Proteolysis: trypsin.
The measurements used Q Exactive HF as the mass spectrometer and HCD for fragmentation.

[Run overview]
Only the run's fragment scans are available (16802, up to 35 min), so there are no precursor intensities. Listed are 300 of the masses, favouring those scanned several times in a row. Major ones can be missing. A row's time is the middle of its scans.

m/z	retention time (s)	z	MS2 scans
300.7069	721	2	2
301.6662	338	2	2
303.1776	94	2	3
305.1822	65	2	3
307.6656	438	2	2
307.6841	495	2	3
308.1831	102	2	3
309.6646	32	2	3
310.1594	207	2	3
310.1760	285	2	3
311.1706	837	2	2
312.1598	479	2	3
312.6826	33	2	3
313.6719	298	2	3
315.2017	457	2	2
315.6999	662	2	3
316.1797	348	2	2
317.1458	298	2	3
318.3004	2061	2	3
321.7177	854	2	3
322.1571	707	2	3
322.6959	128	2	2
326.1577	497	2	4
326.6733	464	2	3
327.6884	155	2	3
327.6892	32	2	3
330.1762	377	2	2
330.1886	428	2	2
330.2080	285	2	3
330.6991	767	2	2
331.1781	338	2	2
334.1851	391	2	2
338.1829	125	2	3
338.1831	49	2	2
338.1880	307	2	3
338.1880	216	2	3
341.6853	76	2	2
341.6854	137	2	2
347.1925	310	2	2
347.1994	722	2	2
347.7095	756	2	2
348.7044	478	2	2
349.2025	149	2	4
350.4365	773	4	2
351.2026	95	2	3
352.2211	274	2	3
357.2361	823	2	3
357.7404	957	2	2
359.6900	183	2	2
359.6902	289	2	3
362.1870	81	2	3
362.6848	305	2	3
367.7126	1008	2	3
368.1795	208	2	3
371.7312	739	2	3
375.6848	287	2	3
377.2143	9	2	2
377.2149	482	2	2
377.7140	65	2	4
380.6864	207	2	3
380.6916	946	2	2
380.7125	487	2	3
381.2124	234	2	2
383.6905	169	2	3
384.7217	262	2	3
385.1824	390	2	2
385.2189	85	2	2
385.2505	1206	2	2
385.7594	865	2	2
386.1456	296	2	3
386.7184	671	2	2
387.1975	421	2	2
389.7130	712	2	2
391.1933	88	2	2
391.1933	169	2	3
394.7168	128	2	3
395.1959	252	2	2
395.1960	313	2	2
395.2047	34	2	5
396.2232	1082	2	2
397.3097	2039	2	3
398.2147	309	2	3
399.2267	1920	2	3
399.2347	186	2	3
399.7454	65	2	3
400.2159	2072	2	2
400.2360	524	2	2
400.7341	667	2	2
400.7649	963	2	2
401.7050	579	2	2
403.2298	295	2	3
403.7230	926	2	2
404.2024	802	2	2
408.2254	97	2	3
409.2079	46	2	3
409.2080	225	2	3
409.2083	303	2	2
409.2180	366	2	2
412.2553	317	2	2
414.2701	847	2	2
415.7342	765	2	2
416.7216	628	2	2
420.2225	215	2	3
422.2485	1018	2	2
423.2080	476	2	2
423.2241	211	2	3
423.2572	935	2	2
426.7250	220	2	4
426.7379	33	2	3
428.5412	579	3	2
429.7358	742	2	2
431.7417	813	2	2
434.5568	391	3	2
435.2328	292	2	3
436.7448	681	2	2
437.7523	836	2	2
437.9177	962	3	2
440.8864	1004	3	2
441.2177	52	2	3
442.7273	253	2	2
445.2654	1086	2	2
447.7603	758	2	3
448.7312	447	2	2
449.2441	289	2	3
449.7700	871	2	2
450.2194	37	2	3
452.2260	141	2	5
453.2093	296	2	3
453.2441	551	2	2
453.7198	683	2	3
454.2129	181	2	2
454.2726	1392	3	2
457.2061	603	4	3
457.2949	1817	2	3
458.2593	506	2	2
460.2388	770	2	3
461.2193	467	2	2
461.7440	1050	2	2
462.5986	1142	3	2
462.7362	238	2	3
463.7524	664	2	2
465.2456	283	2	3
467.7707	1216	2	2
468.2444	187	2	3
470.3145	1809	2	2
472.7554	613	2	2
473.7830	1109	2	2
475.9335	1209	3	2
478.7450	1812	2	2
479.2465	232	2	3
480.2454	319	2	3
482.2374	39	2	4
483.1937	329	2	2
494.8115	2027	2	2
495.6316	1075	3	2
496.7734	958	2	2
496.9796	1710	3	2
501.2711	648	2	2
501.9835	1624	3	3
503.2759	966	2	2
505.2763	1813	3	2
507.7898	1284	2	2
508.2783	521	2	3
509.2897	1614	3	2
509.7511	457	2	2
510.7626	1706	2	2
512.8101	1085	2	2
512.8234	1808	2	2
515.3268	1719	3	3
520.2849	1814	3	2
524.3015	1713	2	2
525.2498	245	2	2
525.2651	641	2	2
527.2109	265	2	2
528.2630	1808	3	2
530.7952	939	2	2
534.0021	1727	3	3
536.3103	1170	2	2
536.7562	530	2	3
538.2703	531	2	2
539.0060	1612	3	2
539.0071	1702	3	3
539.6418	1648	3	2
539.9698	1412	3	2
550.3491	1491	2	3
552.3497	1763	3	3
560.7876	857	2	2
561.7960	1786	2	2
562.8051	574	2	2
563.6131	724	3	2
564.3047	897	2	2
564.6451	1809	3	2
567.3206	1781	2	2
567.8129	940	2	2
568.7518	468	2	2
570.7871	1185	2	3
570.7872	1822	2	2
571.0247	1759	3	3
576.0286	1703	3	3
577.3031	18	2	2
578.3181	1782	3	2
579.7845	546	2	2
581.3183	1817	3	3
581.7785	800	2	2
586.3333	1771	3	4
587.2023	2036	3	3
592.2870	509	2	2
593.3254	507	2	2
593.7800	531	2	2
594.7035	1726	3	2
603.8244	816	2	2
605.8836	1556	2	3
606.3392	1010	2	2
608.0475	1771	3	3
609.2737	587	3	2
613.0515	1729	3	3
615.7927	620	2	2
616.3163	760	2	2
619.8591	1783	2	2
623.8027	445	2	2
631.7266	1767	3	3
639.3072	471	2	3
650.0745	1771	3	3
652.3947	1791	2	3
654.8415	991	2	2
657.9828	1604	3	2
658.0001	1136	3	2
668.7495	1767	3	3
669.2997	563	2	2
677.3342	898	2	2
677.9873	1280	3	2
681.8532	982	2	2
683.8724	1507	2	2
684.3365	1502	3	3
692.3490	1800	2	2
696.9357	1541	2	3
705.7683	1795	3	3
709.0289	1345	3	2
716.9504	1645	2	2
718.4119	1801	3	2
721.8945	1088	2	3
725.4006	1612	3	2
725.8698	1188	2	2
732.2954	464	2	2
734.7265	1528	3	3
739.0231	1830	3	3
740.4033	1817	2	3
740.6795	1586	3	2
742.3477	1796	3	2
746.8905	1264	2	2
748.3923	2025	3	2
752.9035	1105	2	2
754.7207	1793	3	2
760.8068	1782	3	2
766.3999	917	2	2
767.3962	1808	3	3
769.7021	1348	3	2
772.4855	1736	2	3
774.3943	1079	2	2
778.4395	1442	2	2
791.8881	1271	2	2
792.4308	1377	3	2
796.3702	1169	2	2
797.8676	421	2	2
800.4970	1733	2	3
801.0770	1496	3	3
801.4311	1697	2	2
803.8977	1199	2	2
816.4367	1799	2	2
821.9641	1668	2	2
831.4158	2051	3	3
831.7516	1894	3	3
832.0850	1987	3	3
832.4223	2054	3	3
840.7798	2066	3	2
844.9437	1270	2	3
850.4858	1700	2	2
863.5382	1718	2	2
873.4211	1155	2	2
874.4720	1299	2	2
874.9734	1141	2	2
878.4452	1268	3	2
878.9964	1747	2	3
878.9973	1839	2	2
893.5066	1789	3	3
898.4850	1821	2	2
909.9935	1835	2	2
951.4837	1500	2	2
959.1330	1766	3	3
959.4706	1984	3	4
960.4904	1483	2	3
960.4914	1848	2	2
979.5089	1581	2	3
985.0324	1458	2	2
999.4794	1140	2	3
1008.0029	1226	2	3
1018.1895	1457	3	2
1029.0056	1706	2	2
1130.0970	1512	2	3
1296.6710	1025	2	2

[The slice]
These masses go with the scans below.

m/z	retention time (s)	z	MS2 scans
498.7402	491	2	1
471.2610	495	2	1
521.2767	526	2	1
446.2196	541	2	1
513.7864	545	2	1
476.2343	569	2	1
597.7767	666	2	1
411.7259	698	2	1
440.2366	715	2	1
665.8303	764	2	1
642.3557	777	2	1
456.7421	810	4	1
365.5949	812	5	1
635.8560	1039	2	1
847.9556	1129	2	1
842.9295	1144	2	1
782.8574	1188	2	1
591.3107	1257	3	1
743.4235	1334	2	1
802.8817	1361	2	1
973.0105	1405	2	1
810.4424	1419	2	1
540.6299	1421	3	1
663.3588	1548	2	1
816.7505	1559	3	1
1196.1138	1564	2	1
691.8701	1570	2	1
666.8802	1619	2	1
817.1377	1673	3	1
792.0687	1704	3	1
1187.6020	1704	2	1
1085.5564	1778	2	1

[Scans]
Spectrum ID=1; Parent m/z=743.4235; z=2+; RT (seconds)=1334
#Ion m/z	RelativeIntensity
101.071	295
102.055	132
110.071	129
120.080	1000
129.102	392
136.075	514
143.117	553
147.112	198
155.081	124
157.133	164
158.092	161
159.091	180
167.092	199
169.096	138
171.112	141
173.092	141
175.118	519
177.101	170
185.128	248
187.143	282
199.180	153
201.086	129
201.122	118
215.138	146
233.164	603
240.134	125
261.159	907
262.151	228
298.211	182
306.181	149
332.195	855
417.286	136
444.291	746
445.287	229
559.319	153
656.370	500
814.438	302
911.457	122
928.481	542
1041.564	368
Proposed sequence: FLALLNGTPN(deam)GVIR - 0.99
Peak identities: 175.12 y_1, 444.29 y_4, 559.32 y_5, 656.37 y_6, 814.44 y_8, 928.48 y_9, 1041.56 y_10, 261.16 b_2, 332.20 b_3, 158.09 y_1-NH3, 911.46 y_9-NH3, 233.16 a_2, 157.13 int. LA-CO, 185.13 int. LA, 298.21 int. LAL, 120.08 imm. F

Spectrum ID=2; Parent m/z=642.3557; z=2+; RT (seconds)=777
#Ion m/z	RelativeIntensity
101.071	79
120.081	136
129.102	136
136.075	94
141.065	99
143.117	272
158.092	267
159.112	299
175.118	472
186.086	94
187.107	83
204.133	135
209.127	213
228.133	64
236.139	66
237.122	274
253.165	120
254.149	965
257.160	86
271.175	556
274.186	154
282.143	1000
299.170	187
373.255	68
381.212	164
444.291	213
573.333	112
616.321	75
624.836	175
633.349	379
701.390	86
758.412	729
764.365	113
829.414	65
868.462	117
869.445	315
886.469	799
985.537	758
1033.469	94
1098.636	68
Proposed sequence: (cam)-QLVQGQEAVVR - 0.75
Peak identities: 175.12 y_1, 274.19 y_2, 373.26 y_3, 444.29 y_4, 573.33 y_5, 701.39 y_6, 758.41 y_7, 886.47 y_8, 985.54 y_9, 186.09 b_1, 299.17 b_2, 257.16 y_2-NH3, 868.46 y_8-H2O, 869.45 y_8-NH3, 282.14 b_2-NH3, 381.21 b_3-NH3, 158.09 a_1, 271.18 a_2, 633.35 precursor-H2O^2, 228.13 int. VQ, 101.07 imm. Q

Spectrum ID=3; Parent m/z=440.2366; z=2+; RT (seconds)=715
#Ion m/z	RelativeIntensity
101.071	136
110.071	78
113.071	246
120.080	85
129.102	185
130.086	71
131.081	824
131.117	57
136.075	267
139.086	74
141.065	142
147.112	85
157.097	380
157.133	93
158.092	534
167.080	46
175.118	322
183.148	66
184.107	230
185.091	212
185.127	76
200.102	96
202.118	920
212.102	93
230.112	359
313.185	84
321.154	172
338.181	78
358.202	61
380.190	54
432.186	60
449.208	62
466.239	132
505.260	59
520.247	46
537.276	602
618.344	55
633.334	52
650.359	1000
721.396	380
Proposed sequence: (cam)-TALAQYR - 0.85
Peak identities: 175.12 y_1, 338.18 y_2, 466.24 y_3, 537.28 y_4, 650.36 y_5, 721.40 y_6, 230.11 b_2, 158.09 y_1-NH3, 321.15 y_2-NH3, 449.21 y_3-NH3, 520.25 y_4-NH3, 633.33 y_5-NH3, 212.10 b_2-H2O, 131.08 a_1, 202.12 a_2, 157.13 int. AL-CO, 185.13 int. AL, 200.10 int. AQ, 313.19 int. LAQ, 101.07 imm. Q, 136.08 imm. Y

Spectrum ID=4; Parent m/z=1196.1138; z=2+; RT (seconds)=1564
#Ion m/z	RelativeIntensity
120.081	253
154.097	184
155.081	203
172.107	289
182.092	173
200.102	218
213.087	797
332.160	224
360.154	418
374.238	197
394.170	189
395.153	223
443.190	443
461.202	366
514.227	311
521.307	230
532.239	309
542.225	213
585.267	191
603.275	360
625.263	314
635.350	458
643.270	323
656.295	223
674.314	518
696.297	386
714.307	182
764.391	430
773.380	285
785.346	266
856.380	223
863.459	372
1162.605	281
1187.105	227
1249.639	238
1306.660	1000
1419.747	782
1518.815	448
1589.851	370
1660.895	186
Proposed sequence: QAPDFTAAAVLGSGEIVENFNLK - 0.99
Peak identities: 374.24 y_3, 521.31 y_4, 635.35 y_5, 764.39 y_6, 863.46 y_7, 1162.61 y_10, 1249.64 y_11, 1306.66 y_12, 1419.75 y_13, 1518.82 y_14, 1589.85 y_15, 1660.90 y_16, 200.10 b_2, 182.09 b_2-H2O, 394.17 b_4-H2O, 395.15 b_4-NH3, 542.23 b_5-NH3, 643.27 b_6-NH3, 714.31 b_7-NH3, 785.35 b_8-NH3, 856.38 b_9-NH3, 172.11 a_2, 1187.11 precursor-H2O^2, 213.09 int. PD, 360.15 int. PDF, 461.20 int. PDFT, 532.24 int. PDFTA, 603.28 int. PDFTAA, 120.08 imm. F

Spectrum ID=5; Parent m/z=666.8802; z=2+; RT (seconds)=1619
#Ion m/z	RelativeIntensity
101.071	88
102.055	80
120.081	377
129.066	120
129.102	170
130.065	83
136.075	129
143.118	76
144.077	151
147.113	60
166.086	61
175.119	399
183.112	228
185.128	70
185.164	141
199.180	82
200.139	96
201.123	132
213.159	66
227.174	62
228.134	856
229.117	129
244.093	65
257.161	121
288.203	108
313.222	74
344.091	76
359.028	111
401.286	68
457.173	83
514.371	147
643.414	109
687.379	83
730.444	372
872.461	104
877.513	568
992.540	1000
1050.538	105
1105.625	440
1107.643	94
Proposed sequence: AGVIDFSELLLR - 0.99
Peak identities: 175.12 y_1, 288.20 y_2, 401.29 y_3, 514.37 y_4, 643.41 y_5, 730.44 y_6, 877.51 y_7, 992.54 y_8, 1105.63 y_9, 129.07 b_2, 228.13 b_3, 101.07 a_2, 200.14 a_3, 185.16 int. VI-CO, 199.18 int. LL-CO, 201.12 int. ID-CO, 213.16 int. VI, 227.17 int. LL, 229.12 int. ID, 102.06 imm. E, 120.08 imm. F

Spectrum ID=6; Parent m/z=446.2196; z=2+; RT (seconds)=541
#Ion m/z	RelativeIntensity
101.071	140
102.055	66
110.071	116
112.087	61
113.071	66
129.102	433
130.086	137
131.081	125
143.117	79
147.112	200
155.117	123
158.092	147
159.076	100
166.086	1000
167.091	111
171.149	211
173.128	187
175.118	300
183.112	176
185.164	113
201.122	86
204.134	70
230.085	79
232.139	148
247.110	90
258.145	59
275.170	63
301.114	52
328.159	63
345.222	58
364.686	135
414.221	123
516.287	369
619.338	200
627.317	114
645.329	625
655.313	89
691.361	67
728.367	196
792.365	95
Proposed sequence: VM(ox)EGNLGR - 0.99
Peak identities: 175.12 y_1, 232.14 y_2, 345.22 y_3, 516.29 y_5, 645.33 y_6, 792.37 y_7, 247.11 b_2, 158.09 y_1-NH3, 627.32 y_6-H2O, 728.37 y_7-CH4SO, 183.11 b_2-CH4SO, 414.22 precursor-CH4SO^2, 301.11 int. EGN, 102.06 imm. E, 112.09 imm. R-NH3

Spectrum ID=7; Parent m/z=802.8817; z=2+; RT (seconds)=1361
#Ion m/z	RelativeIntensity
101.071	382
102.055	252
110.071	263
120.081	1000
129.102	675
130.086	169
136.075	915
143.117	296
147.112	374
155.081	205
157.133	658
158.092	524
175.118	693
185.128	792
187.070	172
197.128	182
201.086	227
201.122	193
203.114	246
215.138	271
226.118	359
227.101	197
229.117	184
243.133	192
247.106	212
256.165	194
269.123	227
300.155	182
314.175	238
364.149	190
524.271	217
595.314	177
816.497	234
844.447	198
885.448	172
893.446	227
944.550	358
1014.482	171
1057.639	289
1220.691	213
Proposed sequence: QYEGLEALYEAYR - 0.90
Peak identities: 175.12 y_1, 885.45 y_7, 1014.48 y_8, 158.09 y_1-NH3, 101.07 a_1, 300.16 int. EGL, 364.15 int. YEA, 102.06 imm. E, 136.08 imm. Y
Probable second peptide in the scan: AIAEYLQSNITLLR [z=2] - 185.13 b_2, 256.17 b_3, 816.50 y_7, 944.55 y_8, 1057.64 y_9

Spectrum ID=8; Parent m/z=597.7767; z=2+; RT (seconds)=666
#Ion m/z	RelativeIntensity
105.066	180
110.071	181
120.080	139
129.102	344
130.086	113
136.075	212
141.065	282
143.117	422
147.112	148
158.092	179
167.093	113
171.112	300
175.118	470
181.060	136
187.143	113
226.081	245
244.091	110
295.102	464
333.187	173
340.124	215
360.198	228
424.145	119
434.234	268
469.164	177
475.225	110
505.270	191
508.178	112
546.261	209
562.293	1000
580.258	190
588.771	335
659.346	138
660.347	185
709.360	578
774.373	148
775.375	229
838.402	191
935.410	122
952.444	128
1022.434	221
Proposed sequence: (cam)-QGNEFGATTGR - 0.40
Peak identities: 175.12 y_1, 333.19 y_3, 434.23 y_4, 505.27 y_5, 562.29 y_6, 709.36 y_7, 838.40 y_8, 952.44 y_9, 935.41 y_9-NH3, 226.08 b_2-NH3, 340.12 b_3-NH3, 469.16 b_4-NH3, 158.09 a_1, 588.77 precursor-H2O^2, 244.09 int. NE, 120.08 imm. F

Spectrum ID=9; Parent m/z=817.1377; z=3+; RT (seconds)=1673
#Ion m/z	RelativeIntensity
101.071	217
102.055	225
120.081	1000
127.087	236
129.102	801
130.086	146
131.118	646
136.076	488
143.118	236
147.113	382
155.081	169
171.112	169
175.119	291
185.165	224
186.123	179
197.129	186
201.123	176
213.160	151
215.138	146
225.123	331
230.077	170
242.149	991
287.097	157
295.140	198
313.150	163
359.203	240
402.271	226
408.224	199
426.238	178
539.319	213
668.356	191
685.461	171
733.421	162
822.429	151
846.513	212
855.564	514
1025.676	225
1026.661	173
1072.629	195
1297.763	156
Proposed sequence: LQPGGTIIEATAGNTGLGLALVAALK - 0.90
Peak identities: 147.11 y_1, 402.27 y_4, 685.46 y_7, 855.56 y_9, 1025.68 y_11, 242.15 b_2, 129.10 y_1-H2O, 130.09 y_1-NH3, 225.12 b_2-NH3, 313.15 int. PGGT, 539.32 int. PGGTII, 101.07 imm. Q, 102.06 imm. E

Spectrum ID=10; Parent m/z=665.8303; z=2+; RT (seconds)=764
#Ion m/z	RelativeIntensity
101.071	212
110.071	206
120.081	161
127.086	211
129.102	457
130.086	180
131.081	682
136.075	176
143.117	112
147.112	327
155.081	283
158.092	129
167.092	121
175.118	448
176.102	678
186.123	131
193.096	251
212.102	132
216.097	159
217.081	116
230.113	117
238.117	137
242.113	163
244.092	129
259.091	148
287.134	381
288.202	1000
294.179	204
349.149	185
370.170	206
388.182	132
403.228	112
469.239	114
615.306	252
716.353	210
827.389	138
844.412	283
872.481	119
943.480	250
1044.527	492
Proposed sequence: (cam)-TQTVQTPDDIR - 0.60
Peak identities: 175.12 y_1, 288.20 y_2, 403.23 y_3, 844.41 y_7, 943.48 y_8, 1044.53 y_9, 287.13 b_2, 388.18 b_3, 615.31 b_5, 716.35 b_6, 158.09 y_1-NH3, 827.39 y_7-NH3, 370.17 b_3-H2O, 469.24 b_4-H2O, 131.08 a_1, 212.10 int. QT-H2O, 230.11 int. QT, 101.07 imm. Q

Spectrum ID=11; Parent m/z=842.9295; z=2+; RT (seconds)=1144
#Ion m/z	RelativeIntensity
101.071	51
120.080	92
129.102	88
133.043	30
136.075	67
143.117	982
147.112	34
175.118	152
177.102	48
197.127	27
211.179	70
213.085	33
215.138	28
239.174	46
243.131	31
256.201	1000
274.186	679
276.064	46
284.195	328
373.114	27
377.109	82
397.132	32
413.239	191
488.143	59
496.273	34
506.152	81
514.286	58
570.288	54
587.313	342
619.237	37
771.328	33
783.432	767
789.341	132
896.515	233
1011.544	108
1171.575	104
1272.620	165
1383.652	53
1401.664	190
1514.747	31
Proposed sequence: (cam)-LLETC(cam)DIPVPTDVR - 0.85
Peak identities: 175.12 y_1, 274.19 y_2, 587.31 y_5, 783.43 y_7, 896.52 y_8, 1011.54 y_9, 1171.58 y_10, 1272.62 y_11, 1401.66 y_12, 1514.75 y_13, 284.20 b_2, 413.24 b_3, 514.29 b_4, 789.34 b_6, 570.29 y_5-NH3, 1383.65 y_12-H2O, 496.27 b_4-H2O, 771.33 b_6-H2O, 143.12 a_1, 256.20 a_2, 197.13 int. PV, 215.14 int. LE-CO, 243.13 int. LE, 276.06 int. C(cam)D, 377.11 int. TC(cam)D, 506.15 int. ETC(cam)D, 133.04 imm. C(cam)

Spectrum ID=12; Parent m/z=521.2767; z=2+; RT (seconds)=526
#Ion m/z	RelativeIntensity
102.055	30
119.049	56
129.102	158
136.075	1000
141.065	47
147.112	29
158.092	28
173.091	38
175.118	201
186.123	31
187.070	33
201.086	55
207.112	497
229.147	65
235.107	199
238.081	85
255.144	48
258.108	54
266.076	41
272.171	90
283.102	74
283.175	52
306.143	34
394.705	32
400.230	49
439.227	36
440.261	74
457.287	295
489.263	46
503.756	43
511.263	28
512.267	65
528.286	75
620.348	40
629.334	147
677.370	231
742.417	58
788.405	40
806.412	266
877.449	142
Proposed sequence: (cam)-QNLTQQPR - 0.70
Peak identities: 175.12 y_1, 272.17 y_2, 400.23 y_3, 528.29 y_4, 629.33 y_5, 742.42 y_6, 255.14 y_2-NH3, 511.26 y_4-NH3, 283.10 b_2-NH3, 158.09 a_1, 512.27 precursor-H2O^2

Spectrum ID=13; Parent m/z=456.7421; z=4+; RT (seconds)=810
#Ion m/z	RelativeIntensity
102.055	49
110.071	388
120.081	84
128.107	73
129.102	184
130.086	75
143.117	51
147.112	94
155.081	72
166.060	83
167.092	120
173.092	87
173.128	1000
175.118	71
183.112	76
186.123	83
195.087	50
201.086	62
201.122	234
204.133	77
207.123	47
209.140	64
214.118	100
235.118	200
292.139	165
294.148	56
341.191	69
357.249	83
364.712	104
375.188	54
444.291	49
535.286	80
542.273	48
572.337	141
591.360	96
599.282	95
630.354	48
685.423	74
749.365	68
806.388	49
Proposed sequence: SLPHVNVGTIGH(cam)VDHGK - 0.30; alternatively SLPH(cam)VNVGTIGHVDHGK - 0.05
Peak identities (first sequence): 147.11 y_1, 204.13 y_2, 341.19 y_3, 749.37 y_6, 375.19 y_6^2, 806.39 y_7, 201.12 b_2, 129.10 y_1-H2O, 130.09 y_1-NH3, 186.12 y_2-H2O, 183.11 b_2-H2O, 173.13 a_2, 167.09 int. HG-CO, 195.09 int. HG, 207.12 int. PH-CO, 214.12 int. VN, 235.12 int. PH, 110.07 imm. H

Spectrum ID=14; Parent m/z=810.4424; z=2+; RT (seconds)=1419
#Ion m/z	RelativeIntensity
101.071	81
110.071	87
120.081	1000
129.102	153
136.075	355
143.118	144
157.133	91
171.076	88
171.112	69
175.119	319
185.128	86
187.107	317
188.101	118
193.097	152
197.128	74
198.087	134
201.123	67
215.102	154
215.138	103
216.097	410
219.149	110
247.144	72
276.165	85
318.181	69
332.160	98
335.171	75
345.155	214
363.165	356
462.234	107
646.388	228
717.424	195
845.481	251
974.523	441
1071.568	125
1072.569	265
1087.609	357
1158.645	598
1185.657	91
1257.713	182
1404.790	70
Proposed sequence: NTFVALEQAGSLLTR - 0.99
Peak identities: 175.12 y_1, 276.17 y_2, 646.39 y_6, 717.42 y_7, 845.48 y_8, 974.52 y_9, 1087.61 y_10, 1158.65 y_11, 1257.71 y_12, 1404.79 y_13, 216.10 b_2, 363.17 b_3, 462.23 b_4, 198.09 b_2-H2O, 345.16 b_3-H2O, 188.10 a_2, 335.17 a_3, 143.12 int. VA-CO, 157.13 int. AL-CO, 171.11 int. VA, 185.13 int. AL, 197.13 int. LT-H2O, 201.12 int. SL, 215.14 int. LT, 219.15 int. FV-CO, 247.14 int. FV, 318.18 int. FVA, 101.07 imm. Q, 120.08 imm. F

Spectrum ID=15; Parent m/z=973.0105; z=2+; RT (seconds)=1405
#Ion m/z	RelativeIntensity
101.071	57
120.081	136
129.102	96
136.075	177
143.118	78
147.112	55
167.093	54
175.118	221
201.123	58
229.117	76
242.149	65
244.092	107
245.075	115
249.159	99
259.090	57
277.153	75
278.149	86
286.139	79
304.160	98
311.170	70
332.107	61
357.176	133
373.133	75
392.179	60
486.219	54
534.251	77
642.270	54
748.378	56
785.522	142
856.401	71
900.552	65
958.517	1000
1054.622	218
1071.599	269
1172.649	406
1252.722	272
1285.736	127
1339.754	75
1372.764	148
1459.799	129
Proposed sequence: AGIDESSLTLPLTLTEER - 0.99
Peak identities: 175.12 y_1, 304.16 y_2, 534.25 y_4, 748.38 y_6, 958.52 y_8, 1071.60 y_9, 1172.65 y_10, 1285.74 y_11, 1372.76 y_12, 1459.80 y_13, 242.15 b_3, 357.18 b_4, 486.22 b_5, 642.27 b_7-H2O, 856.40 b_9-H2O, 101.07 a_2, 201.12 int. SL, 229.12 int. ID, 245.08 int. DE, 259.09 int. EE, 286.14 int. GID, 332.11 int. DES

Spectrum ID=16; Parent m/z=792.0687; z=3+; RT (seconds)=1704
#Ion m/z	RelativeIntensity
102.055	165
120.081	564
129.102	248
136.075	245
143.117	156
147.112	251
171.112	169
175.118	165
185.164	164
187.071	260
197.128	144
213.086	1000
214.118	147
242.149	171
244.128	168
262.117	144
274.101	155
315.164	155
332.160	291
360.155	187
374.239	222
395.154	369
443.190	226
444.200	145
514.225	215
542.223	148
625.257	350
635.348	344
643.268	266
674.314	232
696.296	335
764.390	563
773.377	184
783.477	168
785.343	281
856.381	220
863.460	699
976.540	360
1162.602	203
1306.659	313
Relative to scan 4, the neutral mass is about 17.03 Da lighter. Recurring here: scan 4's y_3, y_5, y_6, y_7, y_10 and y_12.
Proposed sequence: (pyro)-QAPDFTAAAVLGSGEIVENFNLK - 0.99
Peak identities: 147.11 y_1, 374.24 y_3, 635.35 y_5, 764.39 y_6, 863.46 y_7, 976.54 y_8, 1162.60 y_10, 1306.66 y_12, 395.15 b_4, 542.22 b_5, 643.27 b_6, 785.34 b_8, 856.38 b_9, 129.10 y_1-H2O, 262.12 b_3-H2O, 625.26 b_6-H2O, 696.30 b_7-H2O, 514.23 a_5, 143.12 int. AV-CO, 171.11 int. AV, 187.07 int. GE, 213.09 int. PD, 214.12 int. AAA, 242.15 int. AAV, 244.13 int. TAA, 274.10 int. SGE, 315.16 int. TAAA, 360.16 int. PDF, 102.06 imm. E, 120.08 imm. F

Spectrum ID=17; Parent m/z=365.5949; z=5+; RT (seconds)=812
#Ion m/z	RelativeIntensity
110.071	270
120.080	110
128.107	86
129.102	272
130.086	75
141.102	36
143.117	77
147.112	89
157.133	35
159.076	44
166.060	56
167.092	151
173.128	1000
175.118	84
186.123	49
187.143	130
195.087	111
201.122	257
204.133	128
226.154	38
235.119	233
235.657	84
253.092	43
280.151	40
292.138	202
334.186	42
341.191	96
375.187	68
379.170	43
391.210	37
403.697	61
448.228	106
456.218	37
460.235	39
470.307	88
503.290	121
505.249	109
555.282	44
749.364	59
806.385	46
Proposed sequence: SLPHVNVGTIGH(cam)VDHGK - 0.75
Peak identities: 147.11 y_1, 204.13 y_2, 341.19 y_3, 456.22 y_4, 555.28 y_5, 749.36 y_6, 375.19 y_6^2, 806.39 y_7, 403.70 y_7^2, 460.24 y_8^2, 201.12 b_2, 129.10 y_1-H2O, 130.09 y_1-NH3, 186.12 y_2-H2O, 173.13 a_2, 159.08 int. GT, 167.09 int. HG-CO, 195.09 int. HG, 235.12 int. PH, 253.09 int. DH, 334.19 int. PHV, 448.23 int. PHVN, 110.07 imm. H

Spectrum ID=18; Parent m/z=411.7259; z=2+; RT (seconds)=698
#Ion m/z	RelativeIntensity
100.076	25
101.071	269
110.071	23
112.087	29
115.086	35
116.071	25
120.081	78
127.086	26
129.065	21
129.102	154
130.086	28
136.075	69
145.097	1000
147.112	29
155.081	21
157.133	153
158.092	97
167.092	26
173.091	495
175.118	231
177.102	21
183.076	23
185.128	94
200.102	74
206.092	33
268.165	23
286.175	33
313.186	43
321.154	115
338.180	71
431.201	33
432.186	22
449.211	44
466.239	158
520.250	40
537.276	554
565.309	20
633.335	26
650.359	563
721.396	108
Against scan 3, this peptide measures about 57.02 Da lighter. Recurring here: that scan's y_1, y_2, y_3, y_4, y_5 and y_6. Shifted by that mass: scan 3's b_2 to 173.09.
Proposed sequence: TALAQYR - 0.99
Peak identities: 175.12 y_1, 338.18 y_2, 466.24 y_3, 537.28 y_4, 650.36 y_5, 721.40 y_6, 173.09 b_2, 286.18 b_3, 158.09 y_1-NH3, 321.15 y_2-NH3, 449.21 y_3-NH3, 520.25 y_4-NH3, 633.34 y_5-NH3, 155.08 b_2-H2O, 268.17 b_3-H2O, 145.10 a_2, 157.13 int. AL-CO, 185.13 int. AL, 200.10 int. AQ, 313.19 int. LAQ, 101.07 imm. Q, 112.09 imm. R-NH3, 136.08 imm. Y

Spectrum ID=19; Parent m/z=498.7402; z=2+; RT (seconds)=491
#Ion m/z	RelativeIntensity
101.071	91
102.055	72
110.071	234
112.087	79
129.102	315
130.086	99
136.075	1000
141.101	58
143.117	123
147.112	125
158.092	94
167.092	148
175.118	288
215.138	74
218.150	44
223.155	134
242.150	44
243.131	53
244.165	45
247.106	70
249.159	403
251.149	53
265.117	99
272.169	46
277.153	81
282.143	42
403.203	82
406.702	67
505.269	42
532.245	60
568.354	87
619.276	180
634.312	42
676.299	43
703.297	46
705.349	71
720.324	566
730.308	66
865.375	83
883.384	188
Proposed sequence: IYTSENNR - 0.99
Peak identities: 175.12 y_1, 403.20 y_3, 532.25 y_4, 619.28 y_5, 720.32 y_6, 883.38 y_7, 277.15 b_2, 158.09 y_1-NH3, 703.30 y_6-NH3, 865.38 y_7-H2O, 249.16 a_2, 247.11 int. YT-H2O, 265.12 int. YT, 102.06 imm. E, 112.09 imm. R-NH3, 136.08 imm. Y

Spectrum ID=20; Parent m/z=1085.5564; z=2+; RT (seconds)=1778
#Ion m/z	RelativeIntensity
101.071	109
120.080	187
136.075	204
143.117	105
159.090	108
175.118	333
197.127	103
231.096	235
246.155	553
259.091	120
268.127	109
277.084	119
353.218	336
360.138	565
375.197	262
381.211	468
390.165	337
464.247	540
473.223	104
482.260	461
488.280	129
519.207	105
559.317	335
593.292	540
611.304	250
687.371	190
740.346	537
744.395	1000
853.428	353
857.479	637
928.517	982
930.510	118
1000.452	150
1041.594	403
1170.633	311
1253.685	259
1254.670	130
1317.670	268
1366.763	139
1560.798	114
Proposed sequence: IN(-nh3)GITEEIM(ox)EIALGQALEAR - 0.70
Peak identities: 175.12 y_1, 246.16 y_2, 375.20 y_3, 488.28 y_4, 559.32 y_5, 687.37 y_6, 744.40 y_7, 857.48 y_8, 928.52 y_9, 1041.59 y_10, 1170.63 y_11, 1317.67 y_12, 268.13 b_3, 381.21 b_4, 482.26 b_5, 611.30 b_6, 740.35 b_7, 853.43 b_8, 1000.45 b_9, 1253.69 y_12-CH4SO, 1366.76 y_13-CH4SO, 464.25 b_5-H2O, 593.29 b_6-H2O, 353.22 a_4, 231.10 int. TE, 259.09 int. EE, 277.08 int. M(ox)E, 360.14 int. TEE, 390.17 int. EIM(ox), 473.22 int. ITEE, 519.21 int. EEIM(ox), 101.07 imm. Q

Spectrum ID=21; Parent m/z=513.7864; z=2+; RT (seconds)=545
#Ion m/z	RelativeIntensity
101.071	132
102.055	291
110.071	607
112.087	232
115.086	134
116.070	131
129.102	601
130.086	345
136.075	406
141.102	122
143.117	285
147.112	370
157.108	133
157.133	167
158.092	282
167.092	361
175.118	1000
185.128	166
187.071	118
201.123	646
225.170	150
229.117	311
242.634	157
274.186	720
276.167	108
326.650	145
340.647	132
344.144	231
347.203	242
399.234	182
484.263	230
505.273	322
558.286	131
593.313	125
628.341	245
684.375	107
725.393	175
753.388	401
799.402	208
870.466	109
Proposed sequence: RLEPAGEVR - 0.99
Peak identities: 175.12 y_1, 274.19 y_2, 628.34 y_6, 870.47 y_8, 399.23 b_3, 753.39 b_7, 157.11 y_1-H2O, 158.09 y_1-NH3, 725.39 a_7, 505.27 precursor-NH3^2, 102.06 imm. E, 112.09 imm. R-NH3

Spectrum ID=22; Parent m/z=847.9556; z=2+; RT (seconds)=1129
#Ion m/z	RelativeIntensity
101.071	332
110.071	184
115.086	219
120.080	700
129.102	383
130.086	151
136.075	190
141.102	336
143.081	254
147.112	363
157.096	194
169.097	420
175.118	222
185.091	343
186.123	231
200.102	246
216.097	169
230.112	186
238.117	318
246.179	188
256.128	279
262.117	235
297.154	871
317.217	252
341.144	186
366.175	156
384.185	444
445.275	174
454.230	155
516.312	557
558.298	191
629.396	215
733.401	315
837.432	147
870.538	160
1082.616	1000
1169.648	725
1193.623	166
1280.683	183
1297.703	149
Proposed sequence: AASPAQSPDQLIAQAVK - 0.99
Peak identities: 147.11 y_1, 246.18 y_2, 317.22 y_3, 445.28 y_4, 516.31 y_5, 629.40 y_6, 870.54 y_8, 1082.62 y_10, 1169.65 y_11, 1297.70 y_12, 733.40 y_14^2, 143.08 b_2, 230.11 b_3, 129.10 y_1-H2O, 130.09 y_1-NH3, 1280.68 y_12-NH3, 115.09 a_2, 141.10 int. PA-CO, 157.10 int. SP-CO, 169.10 int. PA, 185.09 int. SP, 200.10 int. AQ, 216.10 int. QS, 238.12 int. ASP-H2O, 256.13 int. ASP, 297.15 int. PAQ, 341.14 int. PDQ, 384.19 int. SPAQ, 454.23 int. PDQL, 101.07 imm. Q

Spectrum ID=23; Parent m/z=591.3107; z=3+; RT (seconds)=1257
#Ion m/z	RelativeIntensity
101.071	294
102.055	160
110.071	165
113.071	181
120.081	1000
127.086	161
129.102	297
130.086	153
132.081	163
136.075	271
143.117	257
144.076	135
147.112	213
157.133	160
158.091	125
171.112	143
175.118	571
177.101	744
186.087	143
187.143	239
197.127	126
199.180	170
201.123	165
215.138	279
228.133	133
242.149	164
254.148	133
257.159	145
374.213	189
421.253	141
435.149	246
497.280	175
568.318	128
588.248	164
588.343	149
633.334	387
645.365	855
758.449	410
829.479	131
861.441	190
Proposed sequence: ITDEELNQAIGTIAQR - 0.99
Peak identities: 175.12 y_1, 374.21 y_3, 588.34 y_5, 645.37 y_6, 758.45 y_7, 829.48 y_8, 215.14 b_2, 588.25 b_5, 158.09 y_1-NH3, 197.13 b_2-H2O, 187.14 a_2, 242.15 int. AIG, 101.07 imm. Q, 102.06 imm. E

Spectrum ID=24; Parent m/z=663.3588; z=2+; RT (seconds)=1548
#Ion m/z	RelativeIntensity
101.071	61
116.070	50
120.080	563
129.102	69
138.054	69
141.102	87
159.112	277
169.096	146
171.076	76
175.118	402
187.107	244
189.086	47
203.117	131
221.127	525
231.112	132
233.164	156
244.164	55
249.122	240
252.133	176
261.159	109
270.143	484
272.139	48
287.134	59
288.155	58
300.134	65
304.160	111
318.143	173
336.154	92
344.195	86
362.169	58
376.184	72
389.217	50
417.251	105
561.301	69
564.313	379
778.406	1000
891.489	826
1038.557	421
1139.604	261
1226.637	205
Proposed sequence: VSTFLDVFIER - 0.99
Peak identities: 175.12 y_1, 304.16 y_2, 564.31 y_4, 778.41 y_6, 891.49 y_7, 1038.56 y_8, 1139.60 y_9, 1226.64 y_10, 187.11 b_2, 288.16 b_3, 287.13 y_2-NH3, 561.30 y_9-H2O^2, 169.10 b_2-H2O, 270.14 b_3-H2O, 159.11 a_2, 171.08 int. ST-H2O, 189.09 int. ST, 221.13 int. TF-CO, 231.11 int. TF-H2O, 233.16 int. FL-CO, 249.12 int. TF, 261.16 int. FL, 318.14 int. STF-H2O, 336.15 int. STF, 362.17 int. DVF, 376.18 int. FLD, 120.08 imm. F

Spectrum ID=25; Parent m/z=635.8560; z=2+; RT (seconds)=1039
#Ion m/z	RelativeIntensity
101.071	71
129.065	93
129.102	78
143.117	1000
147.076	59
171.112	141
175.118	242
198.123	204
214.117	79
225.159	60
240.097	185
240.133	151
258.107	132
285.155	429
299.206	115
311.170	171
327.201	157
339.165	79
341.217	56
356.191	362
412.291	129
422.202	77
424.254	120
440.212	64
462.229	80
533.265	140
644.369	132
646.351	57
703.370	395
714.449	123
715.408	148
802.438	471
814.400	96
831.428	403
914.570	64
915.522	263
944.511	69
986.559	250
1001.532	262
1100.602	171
Proposed sequence: LGVGIQGLASAER - 0.99
Peak identities: 175.12 y_1, 462.23 y_4, 533.27 y_5, 646.35 y_6, 703.37 y_7, 831.43 y_8, 944.51 y_9, 1001.53 y_10, 1100.60 y_11, 171.11 b_2, 327.20 b_4, 814.40 y_8-NH3, 143.12 a_2, 299.21 a_4, 214.12 int. GVG, 356.19 int. GIQG, 101.07 imm. Q

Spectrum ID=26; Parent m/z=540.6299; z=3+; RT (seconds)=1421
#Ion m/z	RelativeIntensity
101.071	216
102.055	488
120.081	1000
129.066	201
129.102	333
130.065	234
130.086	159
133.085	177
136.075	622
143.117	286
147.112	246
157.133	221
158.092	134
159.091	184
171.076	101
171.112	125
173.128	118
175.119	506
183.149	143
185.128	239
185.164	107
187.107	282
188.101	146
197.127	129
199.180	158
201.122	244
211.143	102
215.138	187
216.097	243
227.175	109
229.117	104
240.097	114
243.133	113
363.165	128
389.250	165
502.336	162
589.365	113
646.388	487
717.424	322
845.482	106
Same neutral mass as scan 14, in a different charge state and at about the same time. Recurring here: scan 14's b_2, b_3, y_1, y_6, y_7 and y_8.
Proposed sequence: NTFVALEQAGSLLTR - 0.99
Peak identities: 175.12 y_1, 389.25 y_3, 502.34 y_4, 589.37 y_5, 646.39 y_6, 717.42 y_7, 845.48 y_8, 216.10 b_2, 363.17 b_3, 158.09 y_1-NH3, 188.10 a_2, 101.07 imm. Q, 102.06 imm. E, 120.08 imm. F

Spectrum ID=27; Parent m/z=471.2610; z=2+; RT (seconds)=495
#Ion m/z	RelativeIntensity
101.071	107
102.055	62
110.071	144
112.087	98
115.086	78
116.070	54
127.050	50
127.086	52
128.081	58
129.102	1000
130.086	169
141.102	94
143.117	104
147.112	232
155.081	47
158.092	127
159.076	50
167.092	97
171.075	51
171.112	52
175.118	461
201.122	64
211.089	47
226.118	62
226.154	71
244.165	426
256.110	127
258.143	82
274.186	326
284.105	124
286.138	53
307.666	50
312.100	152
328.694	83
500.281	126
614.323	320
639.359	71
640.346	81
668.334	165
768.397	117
Proposed sequence: (cam)-VERPEVR - 0.45
Peak identities: 175.12 y_1, 274.19 y_2, 500.28 y_4, 328.69 y_5^2, 286.14 b_2, 668.33 b_5, 158.09 y_1-NH3, 639.36 y_5-NH3, 768.40 y_6-NH3, 129.10 a_1, 258.14 a_2, 102.06 imm. E, 112.09 imm. R-NH3

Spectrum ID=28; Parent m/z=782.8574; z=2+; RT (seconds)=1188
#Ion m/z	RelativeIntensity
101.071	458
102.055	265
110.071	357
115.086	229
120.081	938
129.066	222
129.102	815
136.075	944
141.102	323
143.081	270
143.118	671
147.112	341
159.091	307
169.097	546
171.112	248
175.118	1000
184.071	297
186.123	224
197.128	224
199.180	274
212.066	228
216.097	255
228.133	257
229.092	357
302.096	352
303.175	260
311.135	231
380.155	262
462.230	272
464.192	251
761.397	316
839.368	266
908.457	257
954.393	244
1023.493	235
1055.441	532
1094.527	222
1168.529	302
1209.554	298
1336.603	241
Proposed sequence: NNPALTDFIDEC(cam)R - 0.99
Peak identities: 175.12 y_1, 464.19 y_3, 839.37 y_6, 954.39 y_7, 1055.44 y_8, 1168.53 y_9, 1336.60 y_11, 229.09 b_2, 212.07 b_2-NH3, 380.16 b_4-NH3, 102.06 imm. E, 120.08 imm. F

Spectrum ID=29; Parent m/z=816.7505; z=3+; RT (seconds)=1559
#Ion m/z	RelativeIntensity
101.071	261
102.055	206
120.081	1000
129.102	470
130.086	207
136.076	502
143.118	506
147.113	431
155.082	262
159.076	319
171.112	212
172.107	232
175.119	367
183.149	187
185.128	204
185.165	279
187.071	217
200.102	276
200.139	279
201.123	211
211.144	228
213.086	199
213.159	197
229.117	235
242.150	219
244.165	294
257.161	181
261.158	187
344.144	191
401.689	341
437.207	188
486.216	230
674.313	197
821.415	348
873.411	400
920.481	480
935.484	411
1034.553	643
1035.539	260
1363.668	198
Proposed sequence: QAPDFTAAAVLGSGEIVE(cam)NFNLK - 0.35
Peak identities: 147.11 y_1, 261.16 y_4^2, 821.42 y_6, 920.48 y_7, 1363.67 y_12, 200.10 b_2, 873.41 b_9, 129.10 y_1-H2O, 130.09 y_1-NH3, 101.07 a_1, 172.11 a_2, 242.15 int. AAV, 102.06 imm. E, 120.08 imm. F

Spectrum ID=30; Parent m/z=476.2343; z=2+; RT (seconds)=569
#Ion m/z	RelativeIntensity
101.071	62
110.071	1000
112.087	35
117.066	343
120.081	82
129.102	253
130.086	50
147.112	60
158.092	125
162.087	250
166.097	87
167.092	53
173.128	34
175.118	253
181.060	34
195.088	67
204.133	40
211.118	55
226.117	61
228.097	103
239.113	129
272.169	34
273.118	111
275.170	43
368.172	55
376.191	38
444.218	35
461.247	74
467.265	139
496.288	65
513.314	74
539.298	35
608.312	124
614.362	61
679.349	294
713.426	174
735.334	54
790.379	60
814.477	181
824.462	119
Proposed sequence: (cam)-SQAFNTAR - 0.70
Peak identities: 175.12 y_1, 461.25 y_4, 608.31 y_5, 679.35 y_6, 273.12 b_2, 158.09 y_1-NH3, 444.22 y_4-NH3, 790.38 y_7-NH3, 117.07 a_1, 101.07 imm. Q, 112.09 imm. R-NH3, 120.08 imm. F

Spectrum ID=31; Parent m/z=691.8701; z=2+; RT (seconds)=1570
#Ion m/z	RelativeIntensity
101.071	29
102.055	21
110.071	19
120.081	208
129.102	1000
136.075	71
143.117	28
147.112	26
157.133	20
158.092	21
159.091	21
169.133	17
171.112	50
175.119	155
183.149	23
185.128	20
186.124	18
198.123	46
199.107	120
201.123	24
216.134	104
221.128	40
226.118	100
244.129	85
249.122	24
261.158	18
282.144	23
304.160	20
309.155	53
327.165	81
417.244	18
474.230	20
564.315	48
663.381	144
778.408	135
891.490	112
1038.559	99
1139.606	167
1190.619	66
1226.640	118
Against scan 24, this peptide measures about 57.02 Da heavier. Shared peaks include that scan's y_1, y_2, y_4, y_6, y_7, y_8, y_9 and y_10. Moved by the same mass: scan 24's b_2 to 244.13.
Proposed sequence: (cam)-VSTFLDVFIER - 0.85
Peak identities: 175.12 y_1, 304.16 y_2, 417.24 y_3, 564.32 y_4, 663.38 y_5, 778.41 y_6, 891.49 y_7, 1038.56 y_8, 1139.61 y_9, 1226.64 y_10, 244.13 b_2, 158.09 y_1-NH3, 226.12 b_2-H2O, 327.17 b_3-H2O, 474.23 b_4-H2O, 129.10 a_1, 216.13 a_2, 221.13 int. TF-CO, 249.12 int. TF, 261.16 int. FL, 102.06 imm. E, 120.08 imm. F

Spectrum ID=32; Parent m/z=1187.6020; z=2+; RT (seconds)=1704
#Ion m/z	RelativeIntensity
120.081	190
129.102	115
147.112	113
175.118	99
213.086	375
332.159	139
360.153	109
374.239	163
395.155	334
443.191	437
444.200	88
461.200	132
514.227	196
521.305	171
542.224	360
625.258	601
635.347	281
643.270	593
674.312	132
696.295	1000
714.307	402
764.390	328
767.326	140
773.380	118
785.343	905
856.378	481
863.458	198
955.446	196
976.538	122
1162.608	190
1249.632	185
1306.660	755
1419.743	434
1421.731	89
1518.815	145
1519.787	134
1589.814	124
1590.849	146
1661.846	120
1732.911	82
The same neutral mass as scan 16, in a different charge state and at about the same time. The peaks in common include scan 16's y_1, y_3, y_5, y_6, y_7, y_8, y_10 and y_12.
Proposed sequence: (pyro)-QAPDFTAAAVLGSGEIVENFNLK - 0.99
Peak identities: 147.11 y_1, 374.24 y_3, 521.31 y_4, 635.35 y_5, 764.39 y_6, 863.46 y_7, 976.54 y_8, 1162.61 y_10, 1249.63 y_11, 1306.66 y_12, 1419.74 y_13, 1518.82 y_14, 395.16 b_4, 542.22 b_5, 643.27 b_6, 714.31 b_7, 785.34 b_8, 856.38 b_9, 955.45 b_10, 129.10 y_1-H2O, 625.26 b_6-H2O, 696.30 b_7-H2O, 767.33 b_8-H2O, 514.23 a_5, 213.09 int. PD, 360.15 int. PDF, 461.20 int. PDFT, 120.08 imm. F

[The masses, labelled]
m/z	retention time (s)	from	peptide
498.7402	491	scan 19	IYTSENNR
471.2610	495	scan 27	(cam)-VERPEVR (only a guess)
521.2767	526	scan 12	(cam)-QNLTQQPR (uncertain)
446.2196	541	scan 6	VM(ox)EGNLGR
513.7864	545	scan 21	RLEPAGEVR
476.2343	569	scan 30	(cam)-SQAFNTAR (uncertain)
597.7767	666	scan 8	(cam)-QGNEFGATTGR (only a guess)
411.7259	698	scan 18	TALAQYR
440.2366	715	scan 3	(cam)-TALAQYR
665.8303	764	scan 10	(cam)-TQTVQTPDDIR (uncertain)
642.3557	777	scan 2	(cam)-QLVQGQEAVVR (uncertain)
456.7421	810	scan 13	SLPHVNVGTIGH(cam)VDHGK (only a guess)
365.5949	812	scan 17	SLPHVNVGTIGH(cam)VDHGK (uncertain)
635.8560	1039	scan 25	LGVGIQGLASAER
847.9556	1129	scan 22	AASPAQSPDQLIAQAVK
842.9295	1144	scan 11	(cam)-LLETC(cam)DIPVPTDVR
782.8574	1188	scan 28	NNPALTDFIDEC(cam)R
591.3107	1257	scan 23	ITDEELNQAIGTIAQR
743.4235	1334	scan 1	FLALLNGTPN(deam)GVIR
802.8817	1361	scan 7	QYEGLEALYEAYR
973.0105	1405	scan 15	AGIDESSLTLPLTLTEER
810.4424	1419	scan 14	NTFVALEQAGSLLTR
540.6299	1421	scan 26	NTFVALEQAGSLLTR
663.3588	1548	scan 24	VSTFLDVFIER
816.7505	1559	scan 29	QAPDFTAAAVLGSGEIVE(cam)NFNLK (only a guess)
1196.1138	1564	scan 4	QAPDFTAAAVLGSGEIVENFNLK
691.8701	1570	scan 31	(cam)-VSTFLDVFIER
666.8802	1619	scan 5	AGVIDFSELLLR
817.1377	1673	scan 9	LQPGGTIIEATAGNTGLGLALVAALK
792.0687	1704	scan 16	(pyro)-QAPDFTAAAVLGSGEIVENFNLK
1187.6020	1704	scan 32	(pyro)-QAPDFTAAAVLGSGEIVENFNLK
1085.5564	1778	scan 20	IN(-nh3)GITEEIM(ox)EIALGQALEAR (uncertain)